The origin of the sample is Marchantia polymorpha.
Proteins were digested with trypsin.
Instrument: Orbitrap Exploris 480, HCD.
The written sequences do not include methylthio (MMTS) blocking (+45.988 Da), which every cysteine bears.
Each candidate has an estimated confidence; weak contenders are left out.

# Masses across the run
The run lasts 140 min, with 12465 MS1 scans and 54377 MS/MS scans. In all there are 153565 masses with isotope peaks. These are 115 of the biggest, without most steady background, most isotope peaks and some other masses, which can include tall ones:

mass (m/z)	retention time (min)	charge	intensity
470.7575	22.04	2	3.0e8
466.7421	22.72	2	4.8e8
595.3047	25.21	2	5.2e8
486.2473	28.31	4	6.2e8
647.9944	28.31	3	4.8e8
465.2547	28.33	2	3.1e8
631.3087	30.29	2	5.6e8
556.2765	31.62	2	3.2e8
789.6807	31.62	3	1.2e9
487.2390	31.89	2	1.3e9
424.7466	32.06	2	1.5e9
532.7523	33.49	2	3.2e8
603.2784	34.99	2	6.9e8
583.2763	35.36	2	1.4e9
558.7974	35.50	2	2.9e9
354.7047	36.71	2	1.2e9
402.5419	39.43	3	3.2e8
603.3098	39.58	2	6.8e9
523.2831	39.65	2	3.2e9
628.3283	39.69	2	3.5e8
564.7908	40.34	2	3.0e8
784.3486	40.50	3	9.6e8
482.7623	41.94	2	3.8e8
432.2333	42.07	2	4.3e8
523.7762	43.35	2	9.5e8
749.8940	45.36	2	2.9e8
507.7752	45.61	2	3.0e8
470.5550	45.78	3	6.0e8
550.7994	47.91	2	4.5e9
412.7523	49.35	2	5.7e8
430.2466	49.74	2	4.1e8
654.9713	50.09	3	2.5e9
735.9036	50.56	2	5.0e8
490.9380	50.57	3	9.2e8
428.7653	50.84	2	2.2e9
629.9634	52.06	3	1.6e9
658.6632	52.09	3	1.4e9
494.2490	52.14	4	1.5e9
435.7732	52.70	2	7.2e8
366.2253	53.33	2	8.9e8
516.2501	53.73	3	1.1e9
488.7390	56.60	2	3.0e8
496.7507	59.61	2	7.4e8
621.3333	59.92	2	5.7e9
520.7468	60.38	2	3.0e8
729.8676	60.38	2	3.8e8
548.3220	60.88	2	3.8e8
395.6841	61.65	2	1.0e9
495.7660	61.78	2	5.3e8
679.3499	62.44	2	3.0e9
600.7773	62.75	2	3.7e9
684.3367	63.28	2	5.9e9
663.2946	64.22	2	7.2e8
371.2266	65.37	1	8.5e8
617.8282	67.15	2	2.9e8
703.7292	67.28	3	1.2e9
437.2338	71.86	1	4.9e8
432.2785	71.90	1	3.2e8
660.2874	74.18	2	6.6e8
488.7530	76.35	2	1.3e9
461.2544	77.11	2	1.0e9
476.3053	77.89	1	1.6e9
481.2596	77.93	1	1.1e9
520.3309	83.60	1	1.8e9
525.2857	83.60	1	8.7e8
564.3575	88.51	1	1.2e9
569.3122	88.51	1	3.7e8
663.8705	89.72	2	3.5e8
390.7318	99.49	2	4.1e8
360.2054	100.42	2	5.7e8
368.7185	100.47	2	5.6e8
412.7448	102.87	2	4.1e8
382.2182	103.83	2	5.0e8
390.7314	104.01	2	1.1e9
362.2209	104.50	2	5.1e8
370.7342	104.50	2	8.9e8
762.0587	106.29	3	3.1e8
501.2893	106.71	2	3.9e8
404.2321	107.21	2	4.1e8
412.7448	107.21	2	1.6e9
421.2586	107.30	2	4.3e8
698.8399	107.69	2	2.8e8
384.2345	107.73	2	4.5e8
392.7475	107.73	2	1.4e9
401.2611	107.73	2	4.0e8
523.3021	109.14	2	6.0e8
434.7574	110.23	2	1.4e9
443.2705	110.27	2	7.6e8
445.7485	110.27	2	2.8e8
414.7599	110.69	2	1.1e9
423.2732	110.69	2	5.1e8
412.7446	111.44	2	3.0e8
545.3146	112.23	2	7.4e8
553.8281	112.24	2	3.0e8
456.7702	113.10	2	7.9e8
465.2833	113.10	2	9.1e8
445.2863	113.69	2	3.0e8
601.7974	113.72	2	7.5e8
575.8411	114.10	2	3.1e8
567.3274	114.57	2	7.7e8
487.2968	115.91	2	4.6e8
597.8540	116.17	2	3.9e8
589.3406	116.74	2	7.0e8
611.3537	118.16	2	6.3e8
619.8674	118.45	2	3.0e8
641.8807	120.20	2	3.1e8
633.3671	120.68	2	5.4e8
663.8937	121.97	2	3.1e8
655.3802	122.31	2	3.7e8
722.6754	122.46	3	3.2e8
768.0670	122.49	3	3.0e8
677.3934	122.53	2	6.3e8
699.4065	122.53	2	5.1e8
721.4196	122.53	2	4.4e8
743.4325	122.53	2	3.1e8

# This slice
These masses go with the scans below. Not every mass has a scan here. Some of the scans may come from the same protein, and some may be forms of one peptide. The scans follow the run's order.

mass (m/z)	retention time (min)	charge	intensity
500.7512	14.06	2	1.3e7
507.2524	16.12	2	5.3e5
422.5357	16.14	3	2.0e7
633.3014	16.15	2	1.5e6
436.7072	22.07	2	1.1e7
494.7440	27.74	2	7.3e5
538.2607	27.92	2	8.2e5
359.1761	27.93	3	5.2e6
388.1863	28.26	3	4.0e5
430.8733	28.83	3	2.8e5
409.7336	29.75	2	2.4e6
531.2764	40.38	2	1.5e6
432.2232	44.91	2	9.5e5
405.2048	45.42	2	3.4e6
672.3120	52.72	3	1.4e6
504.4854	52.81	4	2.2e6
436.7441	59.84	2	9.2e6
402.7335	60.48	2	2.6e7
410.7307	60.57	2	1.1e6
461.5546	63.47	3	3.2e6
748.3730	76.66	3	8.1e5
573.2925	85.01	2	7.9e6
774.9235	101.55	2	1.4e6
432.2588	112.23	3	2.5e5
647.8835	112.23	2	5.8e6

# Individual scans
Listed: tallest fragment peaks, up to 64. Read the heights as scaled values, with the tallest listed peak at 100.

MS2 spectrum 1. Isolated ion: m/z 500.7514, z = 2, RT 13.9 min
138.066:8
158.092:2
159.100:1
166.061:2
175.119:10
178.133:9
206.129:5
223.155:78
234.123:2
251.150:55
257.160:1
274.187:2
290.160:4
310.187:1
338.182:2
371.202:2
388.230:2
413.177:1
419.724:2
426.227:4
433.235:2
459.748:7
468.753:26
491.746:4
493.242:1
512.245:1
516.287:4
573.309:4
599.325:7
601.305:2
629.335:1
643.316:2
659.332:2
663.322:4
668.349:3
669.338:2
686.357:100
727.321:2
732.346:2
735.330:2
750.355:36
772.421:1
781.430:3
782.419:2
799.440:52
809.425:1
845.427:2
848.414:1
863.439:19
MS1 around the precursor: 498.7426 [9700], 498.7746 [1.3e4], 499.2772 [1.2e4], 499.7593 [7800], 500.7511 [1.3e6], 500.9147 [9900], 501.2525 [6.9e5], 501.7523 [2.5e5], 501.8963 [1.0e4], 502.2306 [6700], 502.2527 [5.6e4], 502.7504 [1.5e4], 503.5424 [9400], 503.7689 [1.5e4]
Ion assignments:
175.119	y1
274.187	y2
388.230	y3
516.287	y4
663.322	y5
750.355	y6
863.439	y7
251.150	b2
338.182	b3
727.321	b6
158.092	y1-NH3
257.160	y2-NH3
371.202	y3-NH3
599.325	y5-CH4SO
686.357	y6-CH4SO
732.346	y6-H2O
799.440	y7-CH4SO
845.427	y7-H2O
223.155	a2
310.187	a3
468.753	prec-CH4SO^2
491.746	prec-H2O^2
Peptide matches: {"HLSM[Oxidation]QNVR": 0.99}
From: Uncharacterized protein (Mp_1g11000, A0AAF6ANV0)

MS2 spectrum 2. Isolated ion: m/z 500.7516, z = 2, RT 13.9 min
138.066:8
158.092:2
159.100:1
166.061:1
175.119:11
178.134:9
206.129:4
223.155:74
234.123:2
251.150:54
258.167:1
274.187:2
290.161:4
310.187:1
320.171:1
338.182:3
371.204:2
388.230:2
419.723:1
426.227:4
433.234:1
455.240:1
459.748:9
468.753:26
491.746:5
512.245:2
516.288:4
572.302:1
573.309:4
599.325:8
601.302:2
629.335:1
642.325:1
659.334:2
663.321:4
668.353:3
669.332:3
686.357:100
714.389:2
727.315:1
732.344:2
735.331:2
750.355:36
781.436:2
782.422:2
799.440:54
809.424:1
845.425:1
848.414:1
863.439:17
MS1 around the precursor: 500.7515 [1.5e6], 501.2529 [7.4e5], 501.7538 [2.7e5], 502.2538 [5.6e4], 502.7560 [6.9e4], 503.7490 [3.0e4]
Same precursor as scan 1 and at about the same time. Shared peaks include scan 1's b6, y1, y2, y3, y4, y5, y6 and y7.
Ion assignments:
175.119	y1
274.187	y2
388.230	y3
516.288	y4
663.321	y5
750.355	y6
863.439	y7
251.150	b2
338.182	b3
727.315	b6
158.092	y1-NH3
371.204	y3-NH3
599.325	y5-CH4SO
686.357	y6-CH4SO
732.344	y6-H2O
799.440	y7-CH4SO
845.425	y7-H2O
320.171	b3-H2O
223.155	a2
310.187	a3
468.753	prec-CH4SO^2
491.746	prec-H2O^2
Peptide matches: {"HLSM[Oxidation]QNVR": 0.99}
From: Uncharacterized protein (Mp_1g11000, A0AAF6ANV0)

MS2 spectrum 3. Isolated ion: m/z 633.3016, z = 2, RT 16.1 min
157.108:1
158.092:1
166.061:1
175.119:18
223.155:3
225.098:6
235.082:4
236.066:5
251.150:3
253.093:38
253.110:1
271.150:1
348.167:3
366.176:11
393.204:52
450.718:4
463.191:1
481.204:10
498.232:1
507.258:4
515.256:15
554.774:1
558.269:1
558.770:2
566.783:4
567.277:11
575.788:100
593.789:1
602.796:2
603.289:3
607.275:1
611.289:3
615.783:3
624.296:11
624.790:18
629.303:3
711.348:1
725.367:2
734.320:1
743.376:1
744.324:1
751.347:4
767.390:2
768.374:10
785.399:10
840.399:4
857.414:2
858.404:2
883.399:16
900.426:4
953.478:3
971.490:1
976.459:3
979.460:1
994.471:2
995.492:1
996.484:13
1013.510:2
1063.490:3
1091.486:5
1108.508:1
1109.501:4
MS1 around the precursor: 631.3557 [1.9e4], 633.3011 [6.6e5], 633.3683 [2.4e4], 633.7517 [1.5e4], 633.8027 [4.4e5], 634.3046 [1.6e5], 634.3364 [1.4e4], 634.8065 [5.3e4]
Ion assignments:
175.119	y1
515.256	y5
785.399	y8
393.204	y8^2
900.426	y9
450.718	y9^2
1013.510	y10
507.258	y10^2
575.788	y11^2
253.093	b2
366.176	b3
481.204	b4
751.347	b7
1091.486	b11
157.108	y1-H2O
158.092	y1-NH3
498.232	y5-NH3
711.348	y7-NH3
767.390	y8-H2O
768.374	y8-NH3
883.399	y9-NH3
995.492	y10-H2O
996.484	y10-NH3
566.783	y11-H2O^2
567.277	y11-NH3^2
235.082	b2-H2O
348.167	b3-H2O
463.191	b4-H2O
734.320	b7-NH3
225.098	a2
1063.490	a11
624.296	prec-H2O^2
624.790	prec-NH3^2
223.155	internal-HL-CO
251.150	internal-HL
271.150	internal-GGR
Peptide matches: {"DHLDGGRPGGER": 0.99}
From: Uncharacterized protein (Mp_1g11000, A0AAF6ANV0)

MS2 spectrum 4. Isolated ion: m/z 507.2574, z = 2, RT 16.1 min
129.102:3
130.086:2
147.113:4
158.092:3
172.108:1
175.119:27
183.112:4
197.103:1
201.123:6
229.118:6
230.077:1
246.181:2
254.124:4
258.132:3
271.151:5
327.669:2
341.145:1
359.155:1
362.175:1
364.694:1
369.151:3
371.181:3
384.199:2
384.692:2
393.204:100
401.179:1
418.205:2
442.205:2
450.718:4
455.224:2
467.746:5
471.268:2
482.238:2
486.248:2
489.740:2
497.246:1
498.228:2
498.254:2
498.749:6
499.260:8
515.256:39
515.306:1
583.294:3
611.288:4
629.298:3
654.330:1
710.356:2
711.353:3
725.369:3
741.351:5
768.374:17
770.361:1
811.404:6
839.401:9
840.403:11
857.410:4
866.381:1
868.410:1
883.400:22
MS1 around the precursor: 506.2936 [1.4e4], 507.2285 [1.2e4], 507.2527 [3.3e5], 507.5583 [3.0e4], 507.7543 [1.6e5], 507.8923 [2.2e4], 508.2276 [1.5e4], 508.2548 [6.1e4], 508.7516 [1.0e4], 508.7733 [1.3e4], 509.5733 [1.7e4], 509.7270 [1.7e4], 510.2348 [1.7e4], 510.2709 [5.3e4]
Compared with scan 3, the neutral mass is about 252.09 Da lighter. The two peak together, so the shorter may have broken off the longer in the ion source. Shared peaks include that scan's y1, y5, y8^2 and y9^2. Moved by the same mass: scan 3's b4 to 229.118 (b2 here), b7 to 499.260 (b5 here), b11 to 839.401 (b9 here).
Ion assignments:
175.119	y1
418.205	y4
515.256	y5
258.132	y5^2
364.694	y7^2
393.204	y8^2
450.718	y9^2
229.118	b2
499.260	b5
710.356	b8
839.401	b9
158.092	y1-NH3
401.179	y4-NH3
497.246	y5-H2O
498.228	y5-NH3
654.330	y6-NH3
327.669	y6-NH3^2
711.353	y7-NH3
768.374	y8-NH3
384.199	y8-H2O^2
384.692	y8-NH3^2
883.400	y9-NH3
442.205	y9-NH3^2
482.238	b5-NH3
201.123	a2
471.268	a5
811.404	a9
498.254	prec-H2O^2
498.749	prec-NH3^2
230.077	internal-DGG
271.151	internal-GGR
341.145	internal-PGGE
Peptide matches: {"LDGGRPGGER": 0.99}
From: Uncharacterized protein (Mp_1g11000, A0AAF6ANV0)

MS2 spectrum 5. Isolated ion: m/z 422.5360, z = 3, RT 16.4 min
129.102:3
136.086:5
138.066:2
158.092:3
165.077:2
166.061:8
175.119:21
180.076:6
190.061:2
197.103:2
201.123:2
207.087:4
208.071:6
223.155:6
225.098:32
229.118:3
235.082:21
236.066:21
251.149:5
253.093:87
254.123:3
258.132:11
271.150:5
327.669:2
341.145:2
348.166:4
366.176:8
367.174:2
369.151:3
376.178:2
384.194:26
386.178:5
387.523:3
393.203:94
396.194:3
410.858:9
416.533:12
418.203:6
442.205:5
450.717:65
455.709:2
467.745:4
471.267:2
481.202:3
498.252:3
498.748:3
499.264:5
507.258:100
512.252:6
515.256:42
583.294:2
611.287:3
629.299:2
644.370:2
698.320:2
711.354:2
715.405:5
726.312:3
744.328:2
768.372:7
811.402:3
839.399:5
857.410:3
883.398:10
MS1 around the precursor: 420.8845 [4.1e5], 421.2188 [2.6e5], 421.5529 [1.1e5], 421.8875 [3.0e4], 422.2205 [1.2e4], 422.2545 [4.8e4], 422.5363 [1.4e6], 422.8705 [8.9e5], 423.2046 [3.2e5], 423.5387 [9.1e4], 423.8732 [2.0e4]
Same neutral mass as scan 3, at another charge and at about the same time. Shared peaks include scan 3's b2, b3, b4, y1, y5, y8^2, y9^2 and y10^2.
Ion assignments:
175.119	y1
418.203	y4
515.256	y5
258.132	y5^2
393.203	y8^2
450.717	y9^2
507.258	y10^2
253.093	b2
366.176	b3
481.202	b4
376.178	b7^2
158.092	y1-NH3
327.669	y6-NH3^2
711.354	y7-NH3
768.372	y8-NH3
384.194	y8-H2O^2
883.398	y9-NH3
442.205	y9-NH3^2
498.252	y10-H2O^2
498.748	y10-NH3^2
235.082	b2-H2O
348.166	b3-H2O
367.174	b7-H2O^2
225.098	a2
416.533	prec-H2O^3
201.123	internal-LD-CO
223.155	internal-HL-CO
229.118	internal-LD
251.149	internal-HL
271.150	internal-GGR
341.145	internal-PGGE
386.178	internal-DGGR
Peptide matches: {"DHLDGGRPGGER": 0.99}
From: Uncharacterized protein (Mp_1g11000, A0AAF6ANV0)

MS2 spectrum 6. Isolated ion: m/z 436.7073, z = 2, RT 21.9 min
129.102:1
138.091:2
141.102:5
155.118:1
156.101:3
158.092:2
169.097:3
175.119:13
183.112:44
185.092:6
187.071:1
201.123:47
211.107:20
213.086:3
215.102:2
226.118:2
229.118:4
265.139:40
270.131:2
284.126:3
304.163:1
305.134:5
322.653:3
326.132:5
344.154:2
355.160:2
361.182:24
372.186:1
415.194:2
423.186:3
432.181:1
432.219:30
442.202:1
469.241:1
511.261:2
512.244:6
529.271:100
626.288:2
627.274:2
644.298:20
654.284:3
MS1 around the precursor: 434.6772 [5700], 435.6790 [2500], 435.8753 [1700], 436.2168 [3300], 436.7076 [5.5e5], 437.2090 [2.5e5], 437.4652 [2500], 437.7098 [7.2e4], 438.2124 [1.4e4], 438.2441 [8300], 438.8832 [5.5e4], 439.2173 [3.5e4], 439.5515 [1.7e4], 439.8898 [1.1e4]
Ion assignments:
175.119	y1
304.163	y2
361.182	y3
432.219	y4
529.271	y5
265.139	y5^2
644.298	y6
322.653	y6^2
372.186	y7^2
229.118	b2
158.092	y1-NH3
344.154	y3-NH3
415.194	y4-NH3
511.261	y5-H2O
626.288	y6-H2O
627.274	y6-NH3
211.107	b2-H2O
326.132	b3-H2O
423.186	b4-H2O
201.123	a2
141.102	internal-PA-CO
169.097	internal-PA
185.092	internal-DP-CO
187.071	internal-GE
213.086	internal-DP
215.102	internal-VD
226.118	internal-PAG
355.160	internal-PAGE
Peptide matches: {"EVDPAGER": 0.99}
From: Uncharacterized protein (Mp_1g11000, A0AAF6ANV0)

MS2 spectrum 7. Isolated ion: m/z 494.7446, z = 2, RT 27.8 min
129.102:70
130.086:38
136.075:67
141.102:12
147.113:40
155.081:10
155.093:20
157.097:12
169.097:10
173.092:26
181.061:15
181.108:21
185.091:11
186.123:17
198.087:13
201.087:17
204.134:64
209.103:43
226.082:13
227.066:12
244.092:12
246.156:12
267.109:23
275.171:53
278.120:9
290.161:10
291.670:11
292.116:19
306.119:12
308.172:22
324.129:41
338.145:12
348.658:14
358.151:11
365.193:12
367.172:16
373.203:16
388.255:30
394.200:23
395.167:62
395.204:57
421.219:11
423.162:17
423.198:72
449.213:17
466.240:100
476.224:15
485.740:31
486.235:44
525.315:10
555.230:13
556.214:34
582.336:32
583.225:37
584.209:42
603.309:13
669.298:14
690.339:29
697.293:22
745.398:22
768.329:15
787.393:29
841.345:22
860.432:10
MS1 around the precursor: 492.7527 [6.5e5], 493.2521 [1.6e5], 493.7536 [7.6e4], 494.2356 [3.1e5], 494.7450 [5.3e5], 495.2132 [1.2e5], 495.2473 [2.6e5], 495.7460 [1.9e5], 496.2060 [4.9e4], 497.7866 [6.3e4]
Ion assignments:
147.113	y1
204.134	y2
275.171	y3
388.255	y4
525.315	y5
582.336	y6
291.670	y6^2
745.398	y7
373.203	y7^2
860.432	y8
244.092	b2
129.102	y1-H2O
130.086	y1-NH3
186.123	y2-H2O
226.082	b2-H2O
227.066	b2-NH3
583.225	b5-H2O
584.209	b5-NH3
292.116	b5-H2O^2
697.293	b6-NH3
348.658	b6-H2O^2
768.329	b7-NH3
485.740	prec-H2O^2
486.235	prec-NH3^2
308.172	internal-GHL
358.151	internal-YGH
136.075	immonium Y
Peptide matches: {"QDYGHLAGK": 0.99}
From: Uncharacterized protein (Mp_1g11000, A0AAF6ANV0)

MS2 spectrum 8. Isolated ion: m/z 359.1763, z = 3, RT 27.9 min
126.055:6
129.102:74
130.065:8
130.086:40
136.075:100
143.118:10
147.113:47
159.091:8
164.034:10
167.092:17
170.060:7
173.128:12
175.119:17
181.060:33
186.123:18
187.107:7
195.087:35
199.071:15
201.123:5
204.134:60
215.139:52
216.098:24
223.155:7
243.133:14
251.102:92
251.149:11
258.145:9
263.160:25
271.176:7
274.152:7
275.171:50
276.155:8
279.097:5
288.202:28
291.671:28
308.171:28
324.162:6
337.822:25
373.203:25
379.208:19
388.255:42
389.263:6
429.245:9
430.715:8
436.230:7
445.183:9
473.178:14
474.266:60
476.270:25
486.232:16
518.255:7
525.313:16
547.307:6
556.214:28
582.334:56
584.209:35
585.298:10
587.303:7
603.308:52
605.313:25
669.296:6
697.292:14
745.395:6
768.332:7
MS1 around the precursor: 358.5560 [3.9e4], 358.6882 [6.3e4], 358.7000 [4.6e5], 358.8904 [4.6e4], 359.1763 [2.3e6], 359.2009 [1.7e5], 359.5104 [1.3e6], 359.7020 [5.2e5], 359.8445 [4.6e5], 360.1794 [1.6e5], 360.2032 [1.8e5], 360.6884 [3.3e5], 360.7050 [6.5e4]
Against scan 7, the neutral mass is about 87.03 Da heavier. Recurring here: scan 7's y2, y3, y4, y5, y6, y6^2, y7 and y7^2.
Ion assignments:
147.113	y1
204.134	y2
275.171	y3
388.255	y4
525.313	y5
263.160	y5^2
582.334	y6
291.671	y6^2
745.395	y7
373.203	y7^2
430.715	y8^2
216.098	b2
129.102	y1-H2O
130.086	y1-NH3
186.123	y2-H2O
187.107	y2-NH3
258.145	y3-NH3
486.232	y9-NH3^2
199.071	b2-NH3
308.171	internal-GHL
379.208	internal-GHLA
473.178	internal-DYGH
136.075	immonium Y
Peptide matches: {"SQDYGHLAGK": 0.99}
From: Uncharacterized protein (Mp_1g11000, A0AAF6ANV0)

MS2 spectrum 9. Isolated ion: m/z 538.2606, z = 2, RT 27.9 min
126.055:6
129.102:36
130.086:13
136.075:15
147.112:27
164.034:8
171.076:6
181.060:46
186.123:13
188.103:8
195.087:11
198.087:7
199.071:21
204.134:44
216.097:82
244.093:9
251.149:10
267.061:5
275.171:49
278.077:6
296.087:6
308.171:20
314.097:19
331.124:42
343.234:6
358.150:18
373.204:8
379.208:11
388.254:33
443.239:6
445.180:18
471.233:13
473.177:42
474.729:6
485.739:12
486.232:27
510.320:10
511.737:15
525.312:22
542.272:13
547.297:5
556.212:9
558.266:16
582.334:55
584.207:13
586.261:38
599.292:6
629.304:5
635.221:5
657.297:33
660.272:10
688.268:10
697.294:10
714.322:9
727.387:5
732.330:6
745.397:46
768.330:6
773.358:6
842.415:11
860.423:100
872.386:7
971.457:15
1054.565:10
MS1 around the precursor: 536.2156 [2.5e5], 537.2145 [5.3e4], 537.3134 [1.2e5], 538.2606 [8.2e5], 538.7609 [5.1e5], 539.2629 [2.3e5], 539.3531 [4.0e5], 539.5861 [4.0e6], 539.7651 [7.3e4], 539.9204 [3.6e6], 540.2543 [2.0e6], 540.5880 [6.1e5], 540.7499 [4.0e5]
The same neutral mass as scan 8, in a different charge state and at about the same time. The peaks in common include scan 8's y1, y2, y3, y4, y5, y6, y7 and y7^2.
Ion assignments:
147.112	y1
204.134	y2
275.171	y3
388.254	y4
525.312	y5
582.334	y6
745.397	y7
373.204	y7^2
860.423	y8
216.097	b2
331.124	b3
688.268	b6
872.386	b8
129.102	y1-H2O
130.086	y1-NH3
186.123	y2-H2O
842.415	y8-H2O
971.457	y9-NH3
485.739	y9-H2O^2
486.232	y9-NH3^2
198.087	b2-H2O
199.071	b2-NH3
314.097	b3-NH3
188.103	a2
660.272	a6
195.087	internal-GH
244.093	internal-QD
251.149	internal-HL
308.171	internal-GHL
358.150	internal-YGH
379.208	internal-GHLA
471.233	internal-YGHL
473.177	internal-DYGH
136.075	immonium Y
Peptide matches: {"SQDYGHLAGK": 0.99}
From: Uncharacterized protein (Mp_1g11000, A0AAF6ANV0)

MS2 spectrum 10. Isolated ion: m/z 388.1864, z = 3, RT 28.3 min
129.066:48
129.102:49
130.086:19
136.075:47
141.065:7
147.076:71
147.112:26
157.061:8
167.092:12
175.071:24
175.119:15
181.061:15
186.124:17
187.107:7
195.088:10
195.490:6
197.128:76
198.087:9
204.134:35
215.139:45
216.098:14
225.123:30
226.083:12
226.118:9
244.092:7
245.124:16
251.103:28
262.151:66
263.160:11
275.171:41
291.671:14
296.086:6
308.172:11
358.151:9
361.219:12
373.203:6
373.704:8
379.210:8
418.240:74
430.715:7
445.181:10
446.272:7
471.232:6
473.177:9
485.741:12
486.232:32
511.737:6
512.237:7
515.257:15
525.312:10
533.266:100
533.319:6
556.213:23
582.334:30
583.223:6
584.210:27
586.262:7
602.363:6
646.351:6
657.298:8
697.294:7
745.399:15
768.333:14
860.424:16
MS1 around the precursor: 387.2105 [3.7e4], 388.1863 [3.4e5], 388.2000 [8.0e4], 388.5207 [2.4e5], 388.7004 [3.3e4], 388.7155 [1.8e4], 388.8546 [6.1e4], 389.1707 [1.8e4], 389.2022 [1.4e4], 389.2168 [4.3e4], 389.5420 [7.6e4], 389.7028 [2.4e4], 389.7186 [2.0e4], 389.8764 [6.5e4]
Relative to scan 8, the neutral mass is about 87.03 Da heavier. Shared peaks include scan 8's y3, y5, y5^2, y6, y6^2, y7, y7^2 and y8^2.
Ion assignments:
147.112	y1
204.134	y2
275.171	y3
525.312	y5
263.160	y5^2
582.334	y6
291.671	y6^2
745.399	y7
373.203	y7^2
860.424	y8
430.715	y8^2
175.071	b2
129.102	y1-H2O
130.086	y1-NH3
186.124	y2-H2O
187.107	y2-NH3
485.741	y9-H2O^2
486.232	y9-NH3^2
157.061	b2-H2O
147.076	a2
308.172	internal-GHL
358.151	internal-YGH
379.210	internal-GHLA
471.232	internal-YGHL
473.177	internal-DYGH
136.075	immonium Y
Peptide matches: {"SSQDYGHLAGK": 0.99}
From: Uncharacterized protein (Mp_1g11000, A0AAF6ANV0)

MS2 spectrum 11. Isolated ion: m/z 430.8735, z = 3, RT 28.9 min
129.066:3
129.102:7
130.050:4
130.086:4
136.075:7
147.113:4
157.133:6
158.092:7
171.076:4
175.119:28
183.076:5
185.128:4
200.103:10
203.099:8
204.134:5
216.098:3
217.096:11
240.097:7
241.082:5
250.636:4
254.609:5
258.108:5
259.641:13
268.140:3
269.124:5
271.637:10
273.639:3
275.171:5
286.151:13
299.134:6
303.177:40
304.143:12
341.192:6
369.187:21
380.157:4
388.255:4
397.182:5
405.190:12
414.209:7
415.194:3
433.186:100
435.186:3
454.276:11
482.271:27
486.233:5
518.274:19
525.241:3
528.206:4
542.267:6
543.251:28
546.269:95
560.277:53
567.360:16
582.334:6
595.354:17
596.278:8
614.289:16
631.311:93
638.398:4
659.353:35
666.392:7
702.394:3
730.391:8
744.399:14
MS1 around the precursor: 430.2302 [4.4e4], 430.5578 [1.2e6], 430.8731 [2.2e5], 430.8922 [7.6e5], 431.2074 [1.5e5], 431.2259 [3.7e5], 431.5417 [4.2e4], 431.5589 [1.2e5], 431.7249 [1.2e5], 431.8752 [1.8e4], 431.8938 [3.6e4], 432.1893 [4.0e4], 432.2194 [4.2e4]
Against scan 10, this peptide measures about 128.06 Da heavier. The peaks in common include that scan's y1, y2, y3 and y6.
Ion assignments:
147.113	y1
204.134	y2
275.171	y3
388.255	y4
582.334	y6
216.098	b2
129.102	y1-H2O
130.086	y1-NH3
486.233	y9-NH3^2
528.206	b5-H2O
136.075	immonium Y
Peptide matches: {"QSSQDYGHLAGK": 0.80}
From: Uncharacterized protein (Mp_1g11000, A0AAF6ANV0), if the peptide is right

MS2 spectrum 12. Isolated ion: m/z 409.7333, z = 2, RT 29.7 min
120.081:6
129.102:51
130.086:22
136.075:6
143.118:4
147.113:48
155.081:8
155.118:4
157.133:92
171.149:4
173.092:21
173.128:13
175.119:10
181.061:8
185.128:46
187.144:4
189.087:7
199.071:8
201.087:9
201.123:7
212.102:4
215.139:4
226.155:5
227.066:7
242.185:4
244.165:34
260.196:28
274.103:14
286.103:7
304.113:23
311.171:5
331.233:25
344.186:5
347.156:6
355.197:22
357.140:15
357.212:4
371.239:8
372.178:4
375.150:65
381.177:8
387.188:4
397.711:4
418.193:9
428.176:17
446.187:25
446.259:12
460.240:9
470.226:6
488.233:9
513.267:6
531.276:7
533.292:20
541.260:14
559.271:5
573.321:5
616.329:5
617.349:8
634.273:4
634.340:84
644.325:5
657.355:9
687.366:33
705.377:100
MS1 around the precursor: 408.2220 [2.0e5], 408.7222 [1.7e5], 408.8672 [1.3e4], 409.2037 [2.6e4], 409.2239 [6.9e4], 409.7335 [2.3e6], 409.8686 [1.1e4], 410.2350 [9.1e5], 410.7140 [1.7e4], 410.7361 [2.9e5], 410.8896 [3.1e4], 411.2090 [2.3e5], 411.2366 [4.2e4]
Ion assignments:
147.113	y1
260.196	y2
331.233	y3
446.259	y4
533.292	y5
634.340	y6
705.377	y7
185.128	b2
488.233	b5
559.271	b6
129.102	y1-H2O
130.086	y1-NH3
242.185	y2-H2O
616.329	y6-H2O
687.366	y7-H2O
344.186	y7-H2O^2
355.197	b4-H2O
470.226	b5-H2O
541.260	b6-H2O
157.133	a2
460.240	a5
531.276	a6
155.081	internal-AT-H2O
173.092	internal-AT
189.087	internal-TS
274.103	internal-SDA
286.103	internal-TSD-H2O
304.113	internal-TSD
375.150	internal-ATSD
387.188	internal-SDAI
Peptide matches: {"IATSDAIK": 0.99}
From: Uncharacterized protein (Mp_1g11000, A0AAF6ANV0)

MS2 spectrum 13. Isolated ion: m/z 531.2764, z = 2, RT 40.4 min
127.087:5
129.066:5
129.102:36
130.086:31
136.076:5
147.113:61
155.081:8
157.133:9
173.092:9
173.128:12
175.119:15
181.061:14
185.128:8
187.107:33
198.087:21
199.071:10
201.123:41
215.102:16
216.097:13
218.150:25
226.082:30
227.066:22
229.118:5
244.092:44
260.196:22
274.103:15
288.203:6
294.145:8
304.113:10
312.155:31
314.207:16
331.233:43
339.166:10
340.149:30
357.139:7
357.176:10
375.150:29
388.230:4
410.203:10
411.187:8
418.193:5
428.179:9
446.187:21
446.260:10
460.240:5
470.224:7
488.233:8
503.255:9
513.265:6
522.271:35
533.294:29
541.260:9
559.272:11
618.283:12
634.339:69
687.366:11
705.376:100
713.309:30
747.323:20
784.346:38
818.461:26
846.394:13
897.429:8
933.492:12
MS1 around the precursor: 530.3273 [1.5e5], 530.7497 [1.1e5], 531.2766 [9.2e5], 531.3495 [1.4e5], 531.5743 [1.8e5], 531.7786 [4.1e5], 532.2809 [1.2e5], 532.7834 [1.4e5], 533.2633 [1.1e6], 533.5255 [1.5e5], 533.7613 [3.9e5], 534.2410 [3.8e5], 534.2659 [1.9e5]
Against scan 12, the neutral mass is about 243.09 Da heavier. Shared peaks include that scan's y1, y2, y3, y4, y5, y6 and y7.
Ion assignments:
147.113	y1
260.196	y2
331.233	y3
446.260	y4
533.294	y5
634.339	y6
705.376	y7
818.461	y8
933.492	y9
244.092	b2
357.176	b3
129.102	y1-H2O
130.086	y1-NH3
314.207	y3-NH3
687.366	y7-H2O
226.082	b2-H2O
227.066	b2-NH3
339.166	b3-H2O
340.149	b3-NH3
410.203	b4-H2O
411.187	b4-NH3
713.309	b7-H2O
784.346	b8-H2O
897.429	b9-H2O
216.097	a2
522.271	prec-H2O^2
155.081	internal-AT-H2O
157.133	internal-IA-CO
173.092	internal-AT
185.128	internal-IA
201.123	internal-DI-CO
229.118	internal-DI
274.103	internal-SDA
304.113	internal-TSD
375.150	internal-ATSD
Peptide matches: {"QDIATSDAIK": 0.99}
From: Uncharacterized protein (Mp_1g11000, A0AAF6ANV0)

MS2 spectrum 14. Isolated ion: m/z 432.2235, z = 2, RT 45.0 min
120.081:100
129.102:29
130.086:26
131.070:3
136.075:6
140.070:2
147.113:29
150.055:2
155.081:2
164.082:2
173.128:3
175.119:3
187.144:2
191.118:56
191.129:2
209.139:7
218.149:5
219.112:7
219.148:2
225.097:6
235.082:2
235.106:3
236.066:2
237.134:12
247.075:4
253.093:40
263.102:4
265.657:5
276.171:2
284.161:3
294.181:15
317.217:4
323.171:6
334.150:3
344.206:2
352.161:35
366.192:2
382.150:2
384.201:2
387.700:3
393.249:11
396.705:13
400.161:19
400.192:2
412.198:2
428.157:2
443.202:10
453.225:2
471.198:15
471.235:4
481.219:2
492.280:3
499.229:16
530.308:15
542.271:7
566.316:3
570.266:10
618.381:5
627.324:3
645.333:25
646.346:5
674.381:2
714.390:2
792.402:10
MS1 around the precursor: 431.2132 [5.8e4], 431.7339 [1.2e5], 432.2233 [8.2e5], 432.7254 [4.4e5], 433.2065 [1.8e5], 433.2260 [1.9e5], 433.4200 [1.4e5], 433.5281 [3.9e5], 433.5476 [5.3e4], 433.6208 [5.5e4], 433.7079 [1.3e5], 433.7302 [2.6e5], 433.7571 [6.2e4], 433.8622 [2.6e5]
Ion assignments:
147.113	y1
294.181	y2
393.249	y3
530.308	y4
265.657	y4^2
645.333	y5
323.171	y5^2
792.402	y6
396.705	y6^2
219.112	b2
471.198	b4
570.266	b5
129.102	y1-H2O
130.086	y1-NH3
276.171	y2-H2O
627.324	y5-H2O
387.700	y6-H2O^2
191.118	a2
443.202	a4
542.271	a5
209.139	internal-HV-CO
225.097	internal-DH-CO
235.106	internal-FD-CO
237.134	internal-HV
253.093	internal-DH
263.102	internal-FD
352.161	internal-DHV
384.201	internal-HVF
400.161	internal-FDH
499.229	internal-FDHV
120.081	immonium F
Peptide matches: {"AFDHVFK": 0.99}
From: Uncharacterized protein (Mp_1g11000, A0AAF6ANV0)

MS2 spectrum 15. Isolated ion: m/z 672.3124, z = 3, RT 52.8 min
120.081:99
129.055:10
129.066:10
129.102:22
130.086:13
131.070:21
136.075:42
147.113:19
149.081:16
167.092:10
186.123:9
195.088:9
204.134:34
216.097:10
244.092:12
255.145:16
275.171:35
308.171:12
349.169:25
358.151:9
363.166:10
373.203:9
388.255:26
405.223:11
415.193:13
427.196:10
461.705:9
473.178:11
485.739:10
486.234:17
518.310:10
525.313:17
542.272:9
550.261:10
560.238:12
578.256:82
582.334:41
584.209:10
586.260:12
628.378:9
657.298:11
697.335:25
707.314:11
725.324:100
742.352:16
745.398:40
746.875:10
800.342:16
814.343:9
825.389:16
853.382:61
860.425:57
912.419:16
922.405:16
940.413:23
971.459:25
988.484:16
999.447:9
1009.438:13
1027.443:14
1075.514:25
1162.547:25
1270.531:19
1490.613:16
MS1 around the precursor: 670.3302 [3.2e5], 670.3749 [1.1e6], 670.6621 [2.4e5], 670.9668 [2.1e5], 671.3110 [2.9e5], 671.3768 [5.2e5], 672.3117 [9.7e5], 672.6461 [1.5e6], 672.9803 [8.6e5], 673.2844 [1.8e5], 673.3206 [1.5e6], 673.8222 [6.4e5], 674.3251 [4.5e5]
Compared with scan 10, the neutral mass is about 852.38 Da heavier. Shared peaks include scan 10's y1, y2, y3, y5, y6, y7, y7^2 and y8. Moved by the same mass: that scan's b2 to 1027.443 (b8 here).
Ion assignments:
147.113	y1
204.134	y2
275.171	y3
388.255	y4
525.313	y5
582.334	y6
745.398	y7
373.203	y7^2
860.425	y8
988.484	y9
1075.514	y10
1162.547	y11
415.193	b3
578.256	b4
725.324	b5
363.166	b5^2
853.382	b6
427.196	b6^2
940.413	b7
1027.443	b8
1270.531	b10
1490.613	b12
814.343	b13^2
129.102	y1-H2O
130.086	y1-NH3
186.123	y2-H2O
971.459	y9-NH3
485.739	y9-H2O^2
486.234	y9-NH3^2
707.314	b5-H2O
922.405	b7-H2O
461.705	b7-H2O^2
1009.438	b8-H2O
550.261	a4
825.389	a6
912.419	a7
999.447	a8
129.066	internal-AG
167.092	internal-GH-CO
195.088	internal-GH
216.097	internal-QS
244.092	internal-QD
308.171	internal-GHL
358.151	internal-YGH
473.178	internal-DYGH
120.081	immonium F
136.075	immonium Y
Peptide matches: {"EREYFQSSQDYGHLAGK": 0.99}
From: Uncharacterized protein (Mp_1g11000, A0AAF6ANV0)

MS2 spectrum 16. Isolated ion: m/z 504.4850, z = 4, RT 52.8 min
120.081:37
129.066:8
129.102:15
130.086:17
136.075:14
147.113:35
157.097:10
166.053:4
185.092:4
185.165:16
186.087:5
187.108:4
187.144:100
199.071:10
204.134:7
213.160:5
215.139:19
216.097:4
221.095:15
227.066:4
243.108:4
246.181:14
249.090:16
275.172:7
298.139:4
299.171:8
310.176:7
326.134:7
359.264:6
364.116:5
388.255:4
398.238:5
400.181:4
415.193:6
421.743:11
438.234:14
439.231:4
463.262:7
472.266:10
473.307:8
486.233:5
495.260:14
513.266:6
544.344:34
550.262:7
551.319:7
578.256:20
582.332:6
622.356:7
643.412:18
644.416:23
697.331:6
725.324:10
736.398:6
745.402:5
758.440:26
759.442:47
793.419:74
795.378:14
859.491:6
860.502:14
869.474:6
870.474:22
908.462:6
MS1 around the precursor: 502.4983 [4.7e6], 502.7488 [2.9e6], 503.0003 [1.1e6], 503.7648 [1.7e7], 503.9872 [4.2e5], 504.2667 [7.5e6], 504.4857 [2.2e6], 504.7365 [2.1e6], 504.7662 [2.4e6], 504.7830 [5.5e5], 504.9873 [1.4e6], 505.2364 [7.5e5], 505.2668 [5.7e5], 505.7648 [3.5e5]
The same neutral mass as scan 15, in a different charge state and at about the same time. The peaks in common include that scan's b4, b5, y1, y2, y3, y4, y6 and y7.
Ion assignments:
147.113	y1
204.134	y2
275.172	y3
388.255	y4
582.332	y6
745.402	y7
415.193	b3
578.256	b4
725.324	b5
129.102	y1-H2O
130.086	y1-NH3
187.108	y2-NH3
486.233	y9-NH3^2
550.262	a4
697.331	a5
120.081	immonium F
136.075	immonium Y
Peptide matches: {"EREYFQSSQDYGHLAGK": 0.99}
From: Uncharacterized protein (Mp_1g11000, A0AAF6ANV0)
Apparently also in the isolation window: TLGNAIGAYK (2+), giving b2 215.139, y2 310.176, y4 438.234, y5 551.319, y6 622.356, y7 736.398, y8 793.419

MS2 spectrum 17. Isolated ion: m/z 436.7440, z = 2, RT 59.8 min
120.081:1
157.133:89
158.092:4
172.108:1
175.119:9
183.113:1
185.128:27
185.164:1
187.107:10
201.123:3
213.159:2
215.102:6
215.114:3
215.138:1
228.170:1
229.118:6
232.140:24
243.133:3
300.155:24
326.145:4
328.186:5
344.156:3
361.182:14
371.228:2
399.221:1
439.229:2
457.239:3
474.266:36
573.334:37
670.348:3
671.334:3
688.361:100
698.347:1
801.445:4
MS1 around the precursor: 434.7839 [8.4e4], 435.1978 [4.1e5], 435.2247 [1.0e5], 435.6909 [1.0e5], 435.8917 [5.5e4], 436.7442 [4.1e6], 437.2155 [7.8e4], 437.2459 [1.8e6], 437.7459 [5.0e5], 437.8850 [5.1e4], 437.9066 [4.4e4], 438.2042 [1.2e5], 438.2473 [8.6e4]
Ion assignments:
175.119	y1
232.140	y2
361.182	y3
474.266	y4
573.334	y5
688.361	y6
801.445	y7
185.128	b2
300.155	b3
399.221	b4
158.092	y1-NH3
215.114	y2-NH3
344.156	y3-NH3
457.239	y4-NH3
670.348	y6-H2O
671.334	y6-NH3
157.133	a2
371.228	a4
185.164	internal-VL-CO
187.107	internal-DV-CO
201.123	internal-LD-CO
213.159	internal-VL
215.102	internal-DV
215.138	internal-LE-CO
229.118	internal-LD
243.133	internal-LE
328.186	internal-LDV
Peptide matches: {"ALDVLEGR": 0.99}
From: Uncharacterized protein (Mp_1g11000, A0AAF6ANV0)

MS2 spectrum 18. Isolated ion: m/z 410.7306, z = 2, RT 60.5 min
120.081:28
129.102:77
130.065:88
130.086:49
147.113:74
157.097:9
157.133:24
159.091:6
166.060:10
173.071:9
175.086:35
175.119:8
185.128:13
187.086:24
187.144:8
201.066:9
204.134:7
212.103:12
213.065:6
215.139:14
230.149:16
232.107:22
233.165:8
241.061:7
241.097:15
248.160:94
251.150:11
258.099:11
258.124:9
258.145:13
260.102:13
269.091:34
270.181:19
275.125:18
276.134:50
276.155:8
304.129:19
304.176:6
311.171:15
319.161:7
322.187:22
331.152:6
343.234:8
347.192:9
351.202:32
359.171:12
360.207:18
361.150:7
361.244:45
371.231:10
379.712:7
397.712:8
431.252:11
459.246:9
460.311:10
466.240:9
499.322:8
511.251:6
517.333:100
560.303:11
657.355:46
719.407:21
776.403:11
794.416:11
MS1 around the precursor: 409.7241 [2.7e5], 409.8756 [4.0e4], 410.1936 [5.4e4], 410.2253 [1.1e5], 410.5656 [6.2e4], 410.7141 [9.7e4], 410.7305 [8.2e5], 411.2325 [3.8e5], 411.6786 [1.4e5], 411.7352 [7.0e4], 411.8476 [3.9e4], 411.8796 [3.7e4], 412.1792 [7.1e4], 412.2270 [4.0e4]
Ion assignments:
147.113	y1
248.160	y2
361.244	y3
460.311	y4
517.333	y5
719.407	y6
360.207	y6^2
304.129	b2
361.150	b3
129.102	y1-H2O
130.086	y1-NH3
230.149	y2-H2O
343.234	y3-H2O
499.322	y5-H2O
351.202	y6-H2O^2
276.134	a2
157.097	internal-GV
187.144	internal-LT-CO
215.139	internal-LT
232.107	internal-W[Oxidation]G-CO
260.102	internal-W[Oxidation]G
270.181	internal-GVL
359.171	internal-W[Oxidation]GV
371.231	internal-GVLT
159.091	immonium W
Peptide matches: {"TW[Oxidation]GVLTK": 0.90}
From: Uncharacterized protein (Mp_1g11000, A0AAF6ANV0)

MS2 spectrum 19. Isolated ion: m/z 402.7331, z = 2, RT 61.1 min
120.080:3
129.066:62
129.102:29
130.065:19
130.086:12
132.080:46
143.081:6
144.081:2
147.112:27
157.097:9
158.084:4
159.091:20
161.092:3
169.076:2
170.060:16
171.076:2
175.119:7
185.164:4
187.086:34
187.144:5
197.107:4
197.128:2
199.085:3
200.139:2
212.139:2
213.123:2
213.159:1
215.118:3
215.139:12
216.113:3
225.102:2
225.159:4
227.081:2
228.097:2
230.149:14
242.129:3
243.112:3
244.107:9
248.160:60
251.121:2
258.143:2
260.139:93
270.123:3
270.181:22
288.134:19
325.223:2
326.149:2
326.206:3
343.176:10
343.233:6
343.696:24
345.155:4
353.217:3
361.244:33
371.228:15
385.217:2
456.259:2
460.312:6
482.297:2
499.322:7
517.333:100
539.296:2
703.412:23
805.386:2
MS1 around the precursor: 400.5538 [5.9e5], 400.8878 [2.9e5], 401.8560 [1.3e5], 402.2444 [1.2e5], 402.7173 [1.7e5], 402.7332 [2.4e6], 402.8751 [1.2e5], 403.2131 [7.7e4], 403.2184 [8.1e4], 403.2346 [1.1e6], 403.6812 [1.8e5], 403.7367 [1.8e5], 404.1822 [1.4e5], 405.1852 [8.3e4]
Compared with scan 18, this peptide measures about 16.00 Da lighter. The peaks in common include that scan's y1, y2, y3, y4 and y5. Shifted by that mass: scan 18's b2 to 288.134, b3 to 345.155, y6 to 703.412.
Ion assignments:
147.112	y1
248.160	y2
361.244	y3
460.312	y4
517.333	y5
703.412	y6
288.134	b2
345.155	b3
129.102	y1-H2O
130.086	y1-NH3
230.149	y2-H2O
343.233	y3-H2O
499.322	y5-H2O
343.696	y6-NH3^2
270.123	b2-H2O
539.296	b5-H2O
260.139	a2
157.097	internal-GV
185.164	internal-VL-CO
187.144	internal-LT-CO
197.128	internal-LT-H2O
213.159	internal-VL
215.139	internal-LT
216.113	internal-WG-CO
244.107	internal-WG
270.181	internal-GVL
343.176	internal-WGV
371.228	internal-GVLT
456.259	internal-WGVL
159.091	immonium W
Peptide matches: {"TWGVLTK": 0.99}
From: Uncharacterized protein (Mp_1g11000, A0AAF6ANV0)

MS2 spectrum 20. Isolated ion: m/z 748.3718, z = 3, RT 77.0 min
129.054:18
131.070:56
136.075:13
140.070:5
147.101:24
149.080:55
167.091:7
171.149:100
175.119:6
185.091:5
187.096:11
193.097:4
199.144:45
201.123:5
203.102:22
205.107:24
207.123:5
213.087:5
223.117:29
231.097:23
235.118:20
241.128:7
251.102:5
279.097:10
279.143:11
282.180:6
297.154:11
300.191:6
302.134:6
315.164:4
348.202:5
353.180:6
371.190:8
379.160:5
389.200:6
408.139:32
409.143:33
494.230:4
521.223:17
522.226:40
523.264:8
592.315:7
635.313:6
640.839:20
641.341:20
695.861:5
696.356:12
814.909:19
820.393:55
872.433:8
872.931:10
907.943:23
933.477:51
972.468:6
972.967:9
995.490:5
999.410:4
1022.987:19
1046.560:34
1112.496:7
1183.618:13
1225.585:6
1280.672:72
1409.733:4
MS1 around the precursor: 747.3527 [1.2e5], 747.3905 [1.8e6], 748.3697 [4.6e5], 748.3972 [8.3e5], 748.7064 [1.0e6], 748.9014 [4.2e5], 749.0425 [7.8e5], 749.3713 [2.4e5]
Ion assignments:
175.119	y1
523.264	y4
820.393	y7
933.477	y8
1046.560	y9
1183.618	y10
592.315	y10^2
1280.672	y11
640.839	y11^2
814.909	y14^2
907.943	y16^2
972.468	y17^2
1022.987	y18^2
199.144	b2
300.191	b3
695.861	y12-H2O^2
696.356	y12-NH3^2
282.180	b3-H2O
171.149	a2
201.123	internal-VT
203.102	internal-TE-CO
207.123	internal-PH-CO
213.087	internal-TE-H2O
231.097	internal-TE
235.118	internal-PH
302.134	internal-TEA
348.202	internal-PHL
136.075	immonium Y
641.341	y11^2 isotope
972.967	y17^2 isotope
Peptide matches: {"VVTEADGYQPHLIAPEQGYR": 0.99}
From: Uncharacterized protein (Mp_1g11000, A0AAF6ANV0)

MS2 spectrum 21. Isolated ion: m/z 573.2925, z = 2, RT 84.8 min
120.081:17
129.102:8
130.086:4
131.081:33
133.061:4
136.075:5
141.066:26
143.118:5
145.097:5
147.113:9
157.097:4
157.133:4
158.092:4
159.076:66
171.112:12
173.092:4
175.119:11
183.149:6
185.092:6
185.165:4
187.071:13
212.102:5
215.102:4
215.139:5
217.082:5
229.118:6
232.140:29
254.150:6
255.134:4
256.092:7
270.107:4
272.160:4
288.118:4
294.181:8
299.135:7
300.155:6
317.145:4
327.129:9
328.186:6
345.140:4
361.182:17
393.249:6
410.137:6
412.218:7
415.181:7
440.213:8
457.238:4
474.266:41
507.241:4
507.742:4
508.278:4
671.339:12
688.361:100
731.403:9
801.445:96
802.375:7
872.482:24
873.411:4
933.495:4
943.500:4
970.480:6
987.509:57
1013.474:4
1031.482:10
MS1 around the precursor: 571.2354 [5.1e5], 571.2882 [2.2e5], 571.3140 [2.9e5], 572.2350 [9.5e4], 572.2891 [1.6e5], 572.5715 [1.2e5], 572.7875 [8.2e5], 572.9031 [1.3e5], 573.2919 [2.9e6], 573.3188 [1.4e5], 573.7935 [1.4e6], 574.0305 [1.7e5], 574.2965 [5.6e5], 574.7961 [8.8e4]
Against scan 17, this peptide measures about 273.10 Da heavier. Shared peaks include that scan's y1, y2, y3, y4, y6 and y7.
Ion assignments:
175.119	y1
232.140	y2
361.182	y3
474.266	y4
688.361	y6
801.445	y7
872.482	y8
987.509	y9
159.076	b2
345.140	b4
158.092	y1-NH3
457.238	y4-NH3
671.339	y6-NH3
970.480	y9-NH3
141.066	b2-H2O
256.092	b3-H2O
327.129	b4-H2O
440.213	b5-H2O
131.081	a2
317.145	a4
187.071	internal-N[Deamidated]A
215.102	internal-DV
217.082	internal-TN[Deamidated]
229.118	internal-LD
270.107	internal-TN[Deamidated]A-H2O
288.118	internal-TN[Deamidated]A
300.155	internal-N[Deamidated]AL
328.186	internal-LDV
415.181	internal-N[Deamidated]ALD
Peptide matches: {"GTN[Deamidated]ALDVLEGR": 0.99}
From: Uncharacterized protein (Mp_1g11000, A0AAF6ANV0)

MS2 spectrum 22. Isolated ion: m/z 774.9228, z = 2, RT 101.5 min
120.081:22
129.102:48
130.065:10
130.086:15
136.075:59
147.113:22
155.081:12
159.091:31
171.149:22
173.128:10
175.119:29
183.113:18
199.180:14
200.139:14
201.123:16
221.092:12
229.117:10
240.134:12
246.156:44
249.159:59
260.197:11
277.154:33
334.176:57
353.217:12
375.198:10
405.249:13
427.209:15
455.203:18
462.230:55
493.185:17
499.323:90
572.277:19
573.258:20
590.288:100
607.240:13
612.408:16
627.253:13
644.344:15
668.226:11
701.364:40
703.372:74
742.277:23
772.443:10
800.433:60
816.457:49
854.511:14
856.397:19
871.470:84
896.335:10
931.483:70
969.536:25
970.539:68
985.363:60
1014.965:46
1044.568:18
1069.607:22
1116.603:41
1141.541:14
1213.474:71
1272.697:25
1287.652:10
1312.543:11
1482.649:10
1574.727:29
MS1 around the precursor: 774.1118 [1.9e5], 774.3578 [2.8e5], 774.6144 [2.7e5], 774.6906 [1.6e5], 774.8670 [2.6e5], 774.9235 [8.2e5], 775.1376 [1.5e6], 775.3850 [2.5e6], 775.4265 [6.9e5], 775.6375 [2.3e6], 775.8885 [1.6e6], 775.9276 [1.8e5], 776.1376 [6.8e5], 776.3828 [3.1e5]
Ion assignments:
147.113	y1
260.197	y2
499.323	y5
612.408	y6
854.511	y8
969.536	y9
1116.603	y10
1272.697	y12
277.154	b2
334.176	b3
129.102	y1-H2O
130.086	y1-NH3
249.159	a2
240.134	internal-PAA
353.217	internal-LPAA
120.081	immonium F
136.075	immonium Y
Peptide matches: {"IYGVFDNQLPAALK": 0.99}
From: Uncharacterized protein (Mp_1g11000, A0AAF6ANV0)
Apparently also in the isolation window: KLMEAAGVAVVPGYHGDDQDIDLLQSEAR (4+), giving y1 175.119, y2 246.156, y3 375.198, y4 462.230, y5 590.288, b6 644.344, b7 701.364, y6 703.372, b8 800.433, y7 816.457, b9 871.470, y8 931.483, b10 970.539, y9 1044.568, b11 1069.607, y11 1287.652, y14 1574.727

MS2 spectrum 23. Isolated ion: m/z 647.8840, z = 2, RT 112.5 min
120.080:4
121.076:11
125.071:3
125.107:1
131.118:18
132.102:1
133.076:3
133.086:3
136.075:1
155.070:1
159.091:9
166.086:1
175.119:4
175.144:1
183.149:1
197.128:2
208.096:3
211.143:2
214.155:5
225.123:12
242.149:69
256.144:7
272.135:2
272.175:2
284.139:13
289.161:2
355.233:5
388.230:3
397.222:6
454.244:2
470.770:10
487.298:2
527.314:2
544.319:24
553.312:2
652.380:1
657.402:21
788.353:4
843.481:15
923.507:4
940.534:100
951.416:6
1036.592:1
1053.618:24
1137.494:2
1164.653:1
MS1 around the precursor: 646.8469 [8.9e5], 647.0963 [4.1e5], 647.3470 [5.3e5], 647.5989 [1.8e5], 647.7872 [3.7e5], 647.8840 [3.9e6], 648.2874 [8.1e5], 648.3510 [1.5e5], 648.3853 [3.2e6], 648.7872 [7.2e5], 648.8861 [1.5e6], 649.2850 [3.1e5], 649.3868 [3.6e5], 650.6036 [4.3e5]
Ion assignments:
175.119	y1
289.161	y2
388.230	y3
487.298	y4
544.319	y5
657.402	y6
843.481	y7
940.534	y8
470.770	y8^2
1053.618	y9
527.314	y9^2
242.149	b2
355.233	b3
272.135	y2-NH3
923.507	y8-NH3
1036.592	y9-NH3
1164.653	y10-NH3
225.123	b2-NH3
214.155	a2
183.149	internal-LP-CO
211.143	internal-LP
256.144	internal-PW-CO
284.139	internal-PW
397.222	internal-LPW
454.244	internal-PWIG
553.312	internal-PWIGV
652.380	internal-PWIGVV
159.091	immonium W
Peptide matches: {"LQLPWIGVVNR": 0.99}
From: Uncharacterized protein (Mp_1g11000, A0AAF6ANV0)

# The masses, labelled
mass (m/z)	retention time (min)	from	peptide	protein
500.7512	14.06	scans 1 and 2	HLSM[Oxidation]QNVR	Uncharacterized protein (A0AAF6ANV0)
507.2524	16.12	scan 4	LDGGRPGGER	Uncharacterized protein (A0AAF6ANV0)
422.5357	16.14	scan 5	DHLDGGRPGGER	Uncharacterized protein (A0AAF6ANV0)
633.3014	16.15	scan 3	DHLDGGRPGGER	Uncharacterized protein (A0AAF6ANV0)
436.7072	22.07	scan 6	EVDPAGER	Uncharacterized protein (A0AAF6ANV0)
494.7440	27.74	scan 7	QDYGHLAGK	Uncharacterized protein (A0AAF6ANV0)
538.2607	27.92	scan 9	SQDYGHLAGK	Uncharacterized protein (A0AAF6ANV0)
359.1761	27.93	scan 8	SQDYGHLAGK	Uncharacterized protein (A0AAF6ANV0)
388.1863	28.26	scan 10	SSQDYGHLAGK	Uncharacterized protein (A0AAF6ANV0)
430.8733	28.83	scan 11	QSSQDYGHLAGK (uncertain)	Uncharacterized protein (A0AAF6ANV0), if the peptide is right
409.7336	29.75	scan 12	IATSDAIK	Uncharacterized protein (A0AAF6ANV0)
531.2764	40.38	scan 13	QDIATSDAIK	Uncharacterized protein (A0AAF6ANV0)
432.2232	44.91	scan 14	AFDHVFK	Uncharacterized protein (A0AAF6ANV0)
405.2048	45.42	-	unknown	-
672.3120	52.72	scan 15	EREYFQSSQDYGHLAGK	Uncharacterized protein (A0AAF6ANV0)
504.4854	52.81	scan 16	EREYFQSSQDYGHLAGK	Uncharacterized protein (A0AAF6ANV0)
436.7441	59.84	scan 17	ALDVLEGR	Uncharacterized protein (A0AAF6ANV0)
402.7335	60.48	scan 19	TWGVLTK	Uncharacterized protein (A0AAF6ANV0)
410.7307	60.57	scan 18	TW[Oxidation]GVLTK	Uncharacterized protein (A0AAF6ANV0)
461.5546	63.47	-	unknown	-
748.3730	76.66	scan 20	VVTEADGYQPHLIAPEQGYR	Uncharacterized protein (A0AAF6ANV0)
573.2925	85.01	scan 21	GTN[Deamidated]ALDVLEGR	Uncharacterized protein (A0AAF6ANV0)
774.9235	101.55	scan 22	IYGVFDNQLPAALK	Uncharacterized protein (A0AAF6ANV0)
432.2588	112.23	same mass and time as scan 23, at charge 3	LQLPWIGVVNR	Uncharacterized protein (A0AAF6ANV0)
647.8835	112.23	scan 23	LQLPWIGVVNR	Uncharacterized protein (A0AAF6ANV0)

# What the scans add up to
- Scans 1, 2, 3, 4, 5, 6, 7, 8, 9, 10, 12, 13, 14, 15, 16, 17, 18, 19, 20, 21, 22 and 23: 17 peptides of Uncharacterized protein (Mp_1g11000, A0AAF6ANV0). These scans cover residues 184-193, 197-211, 218-228, 232-242, 260-276, 340-372, 379-386 and 388-407 of its 711 residues. Scan 11 may belong here too.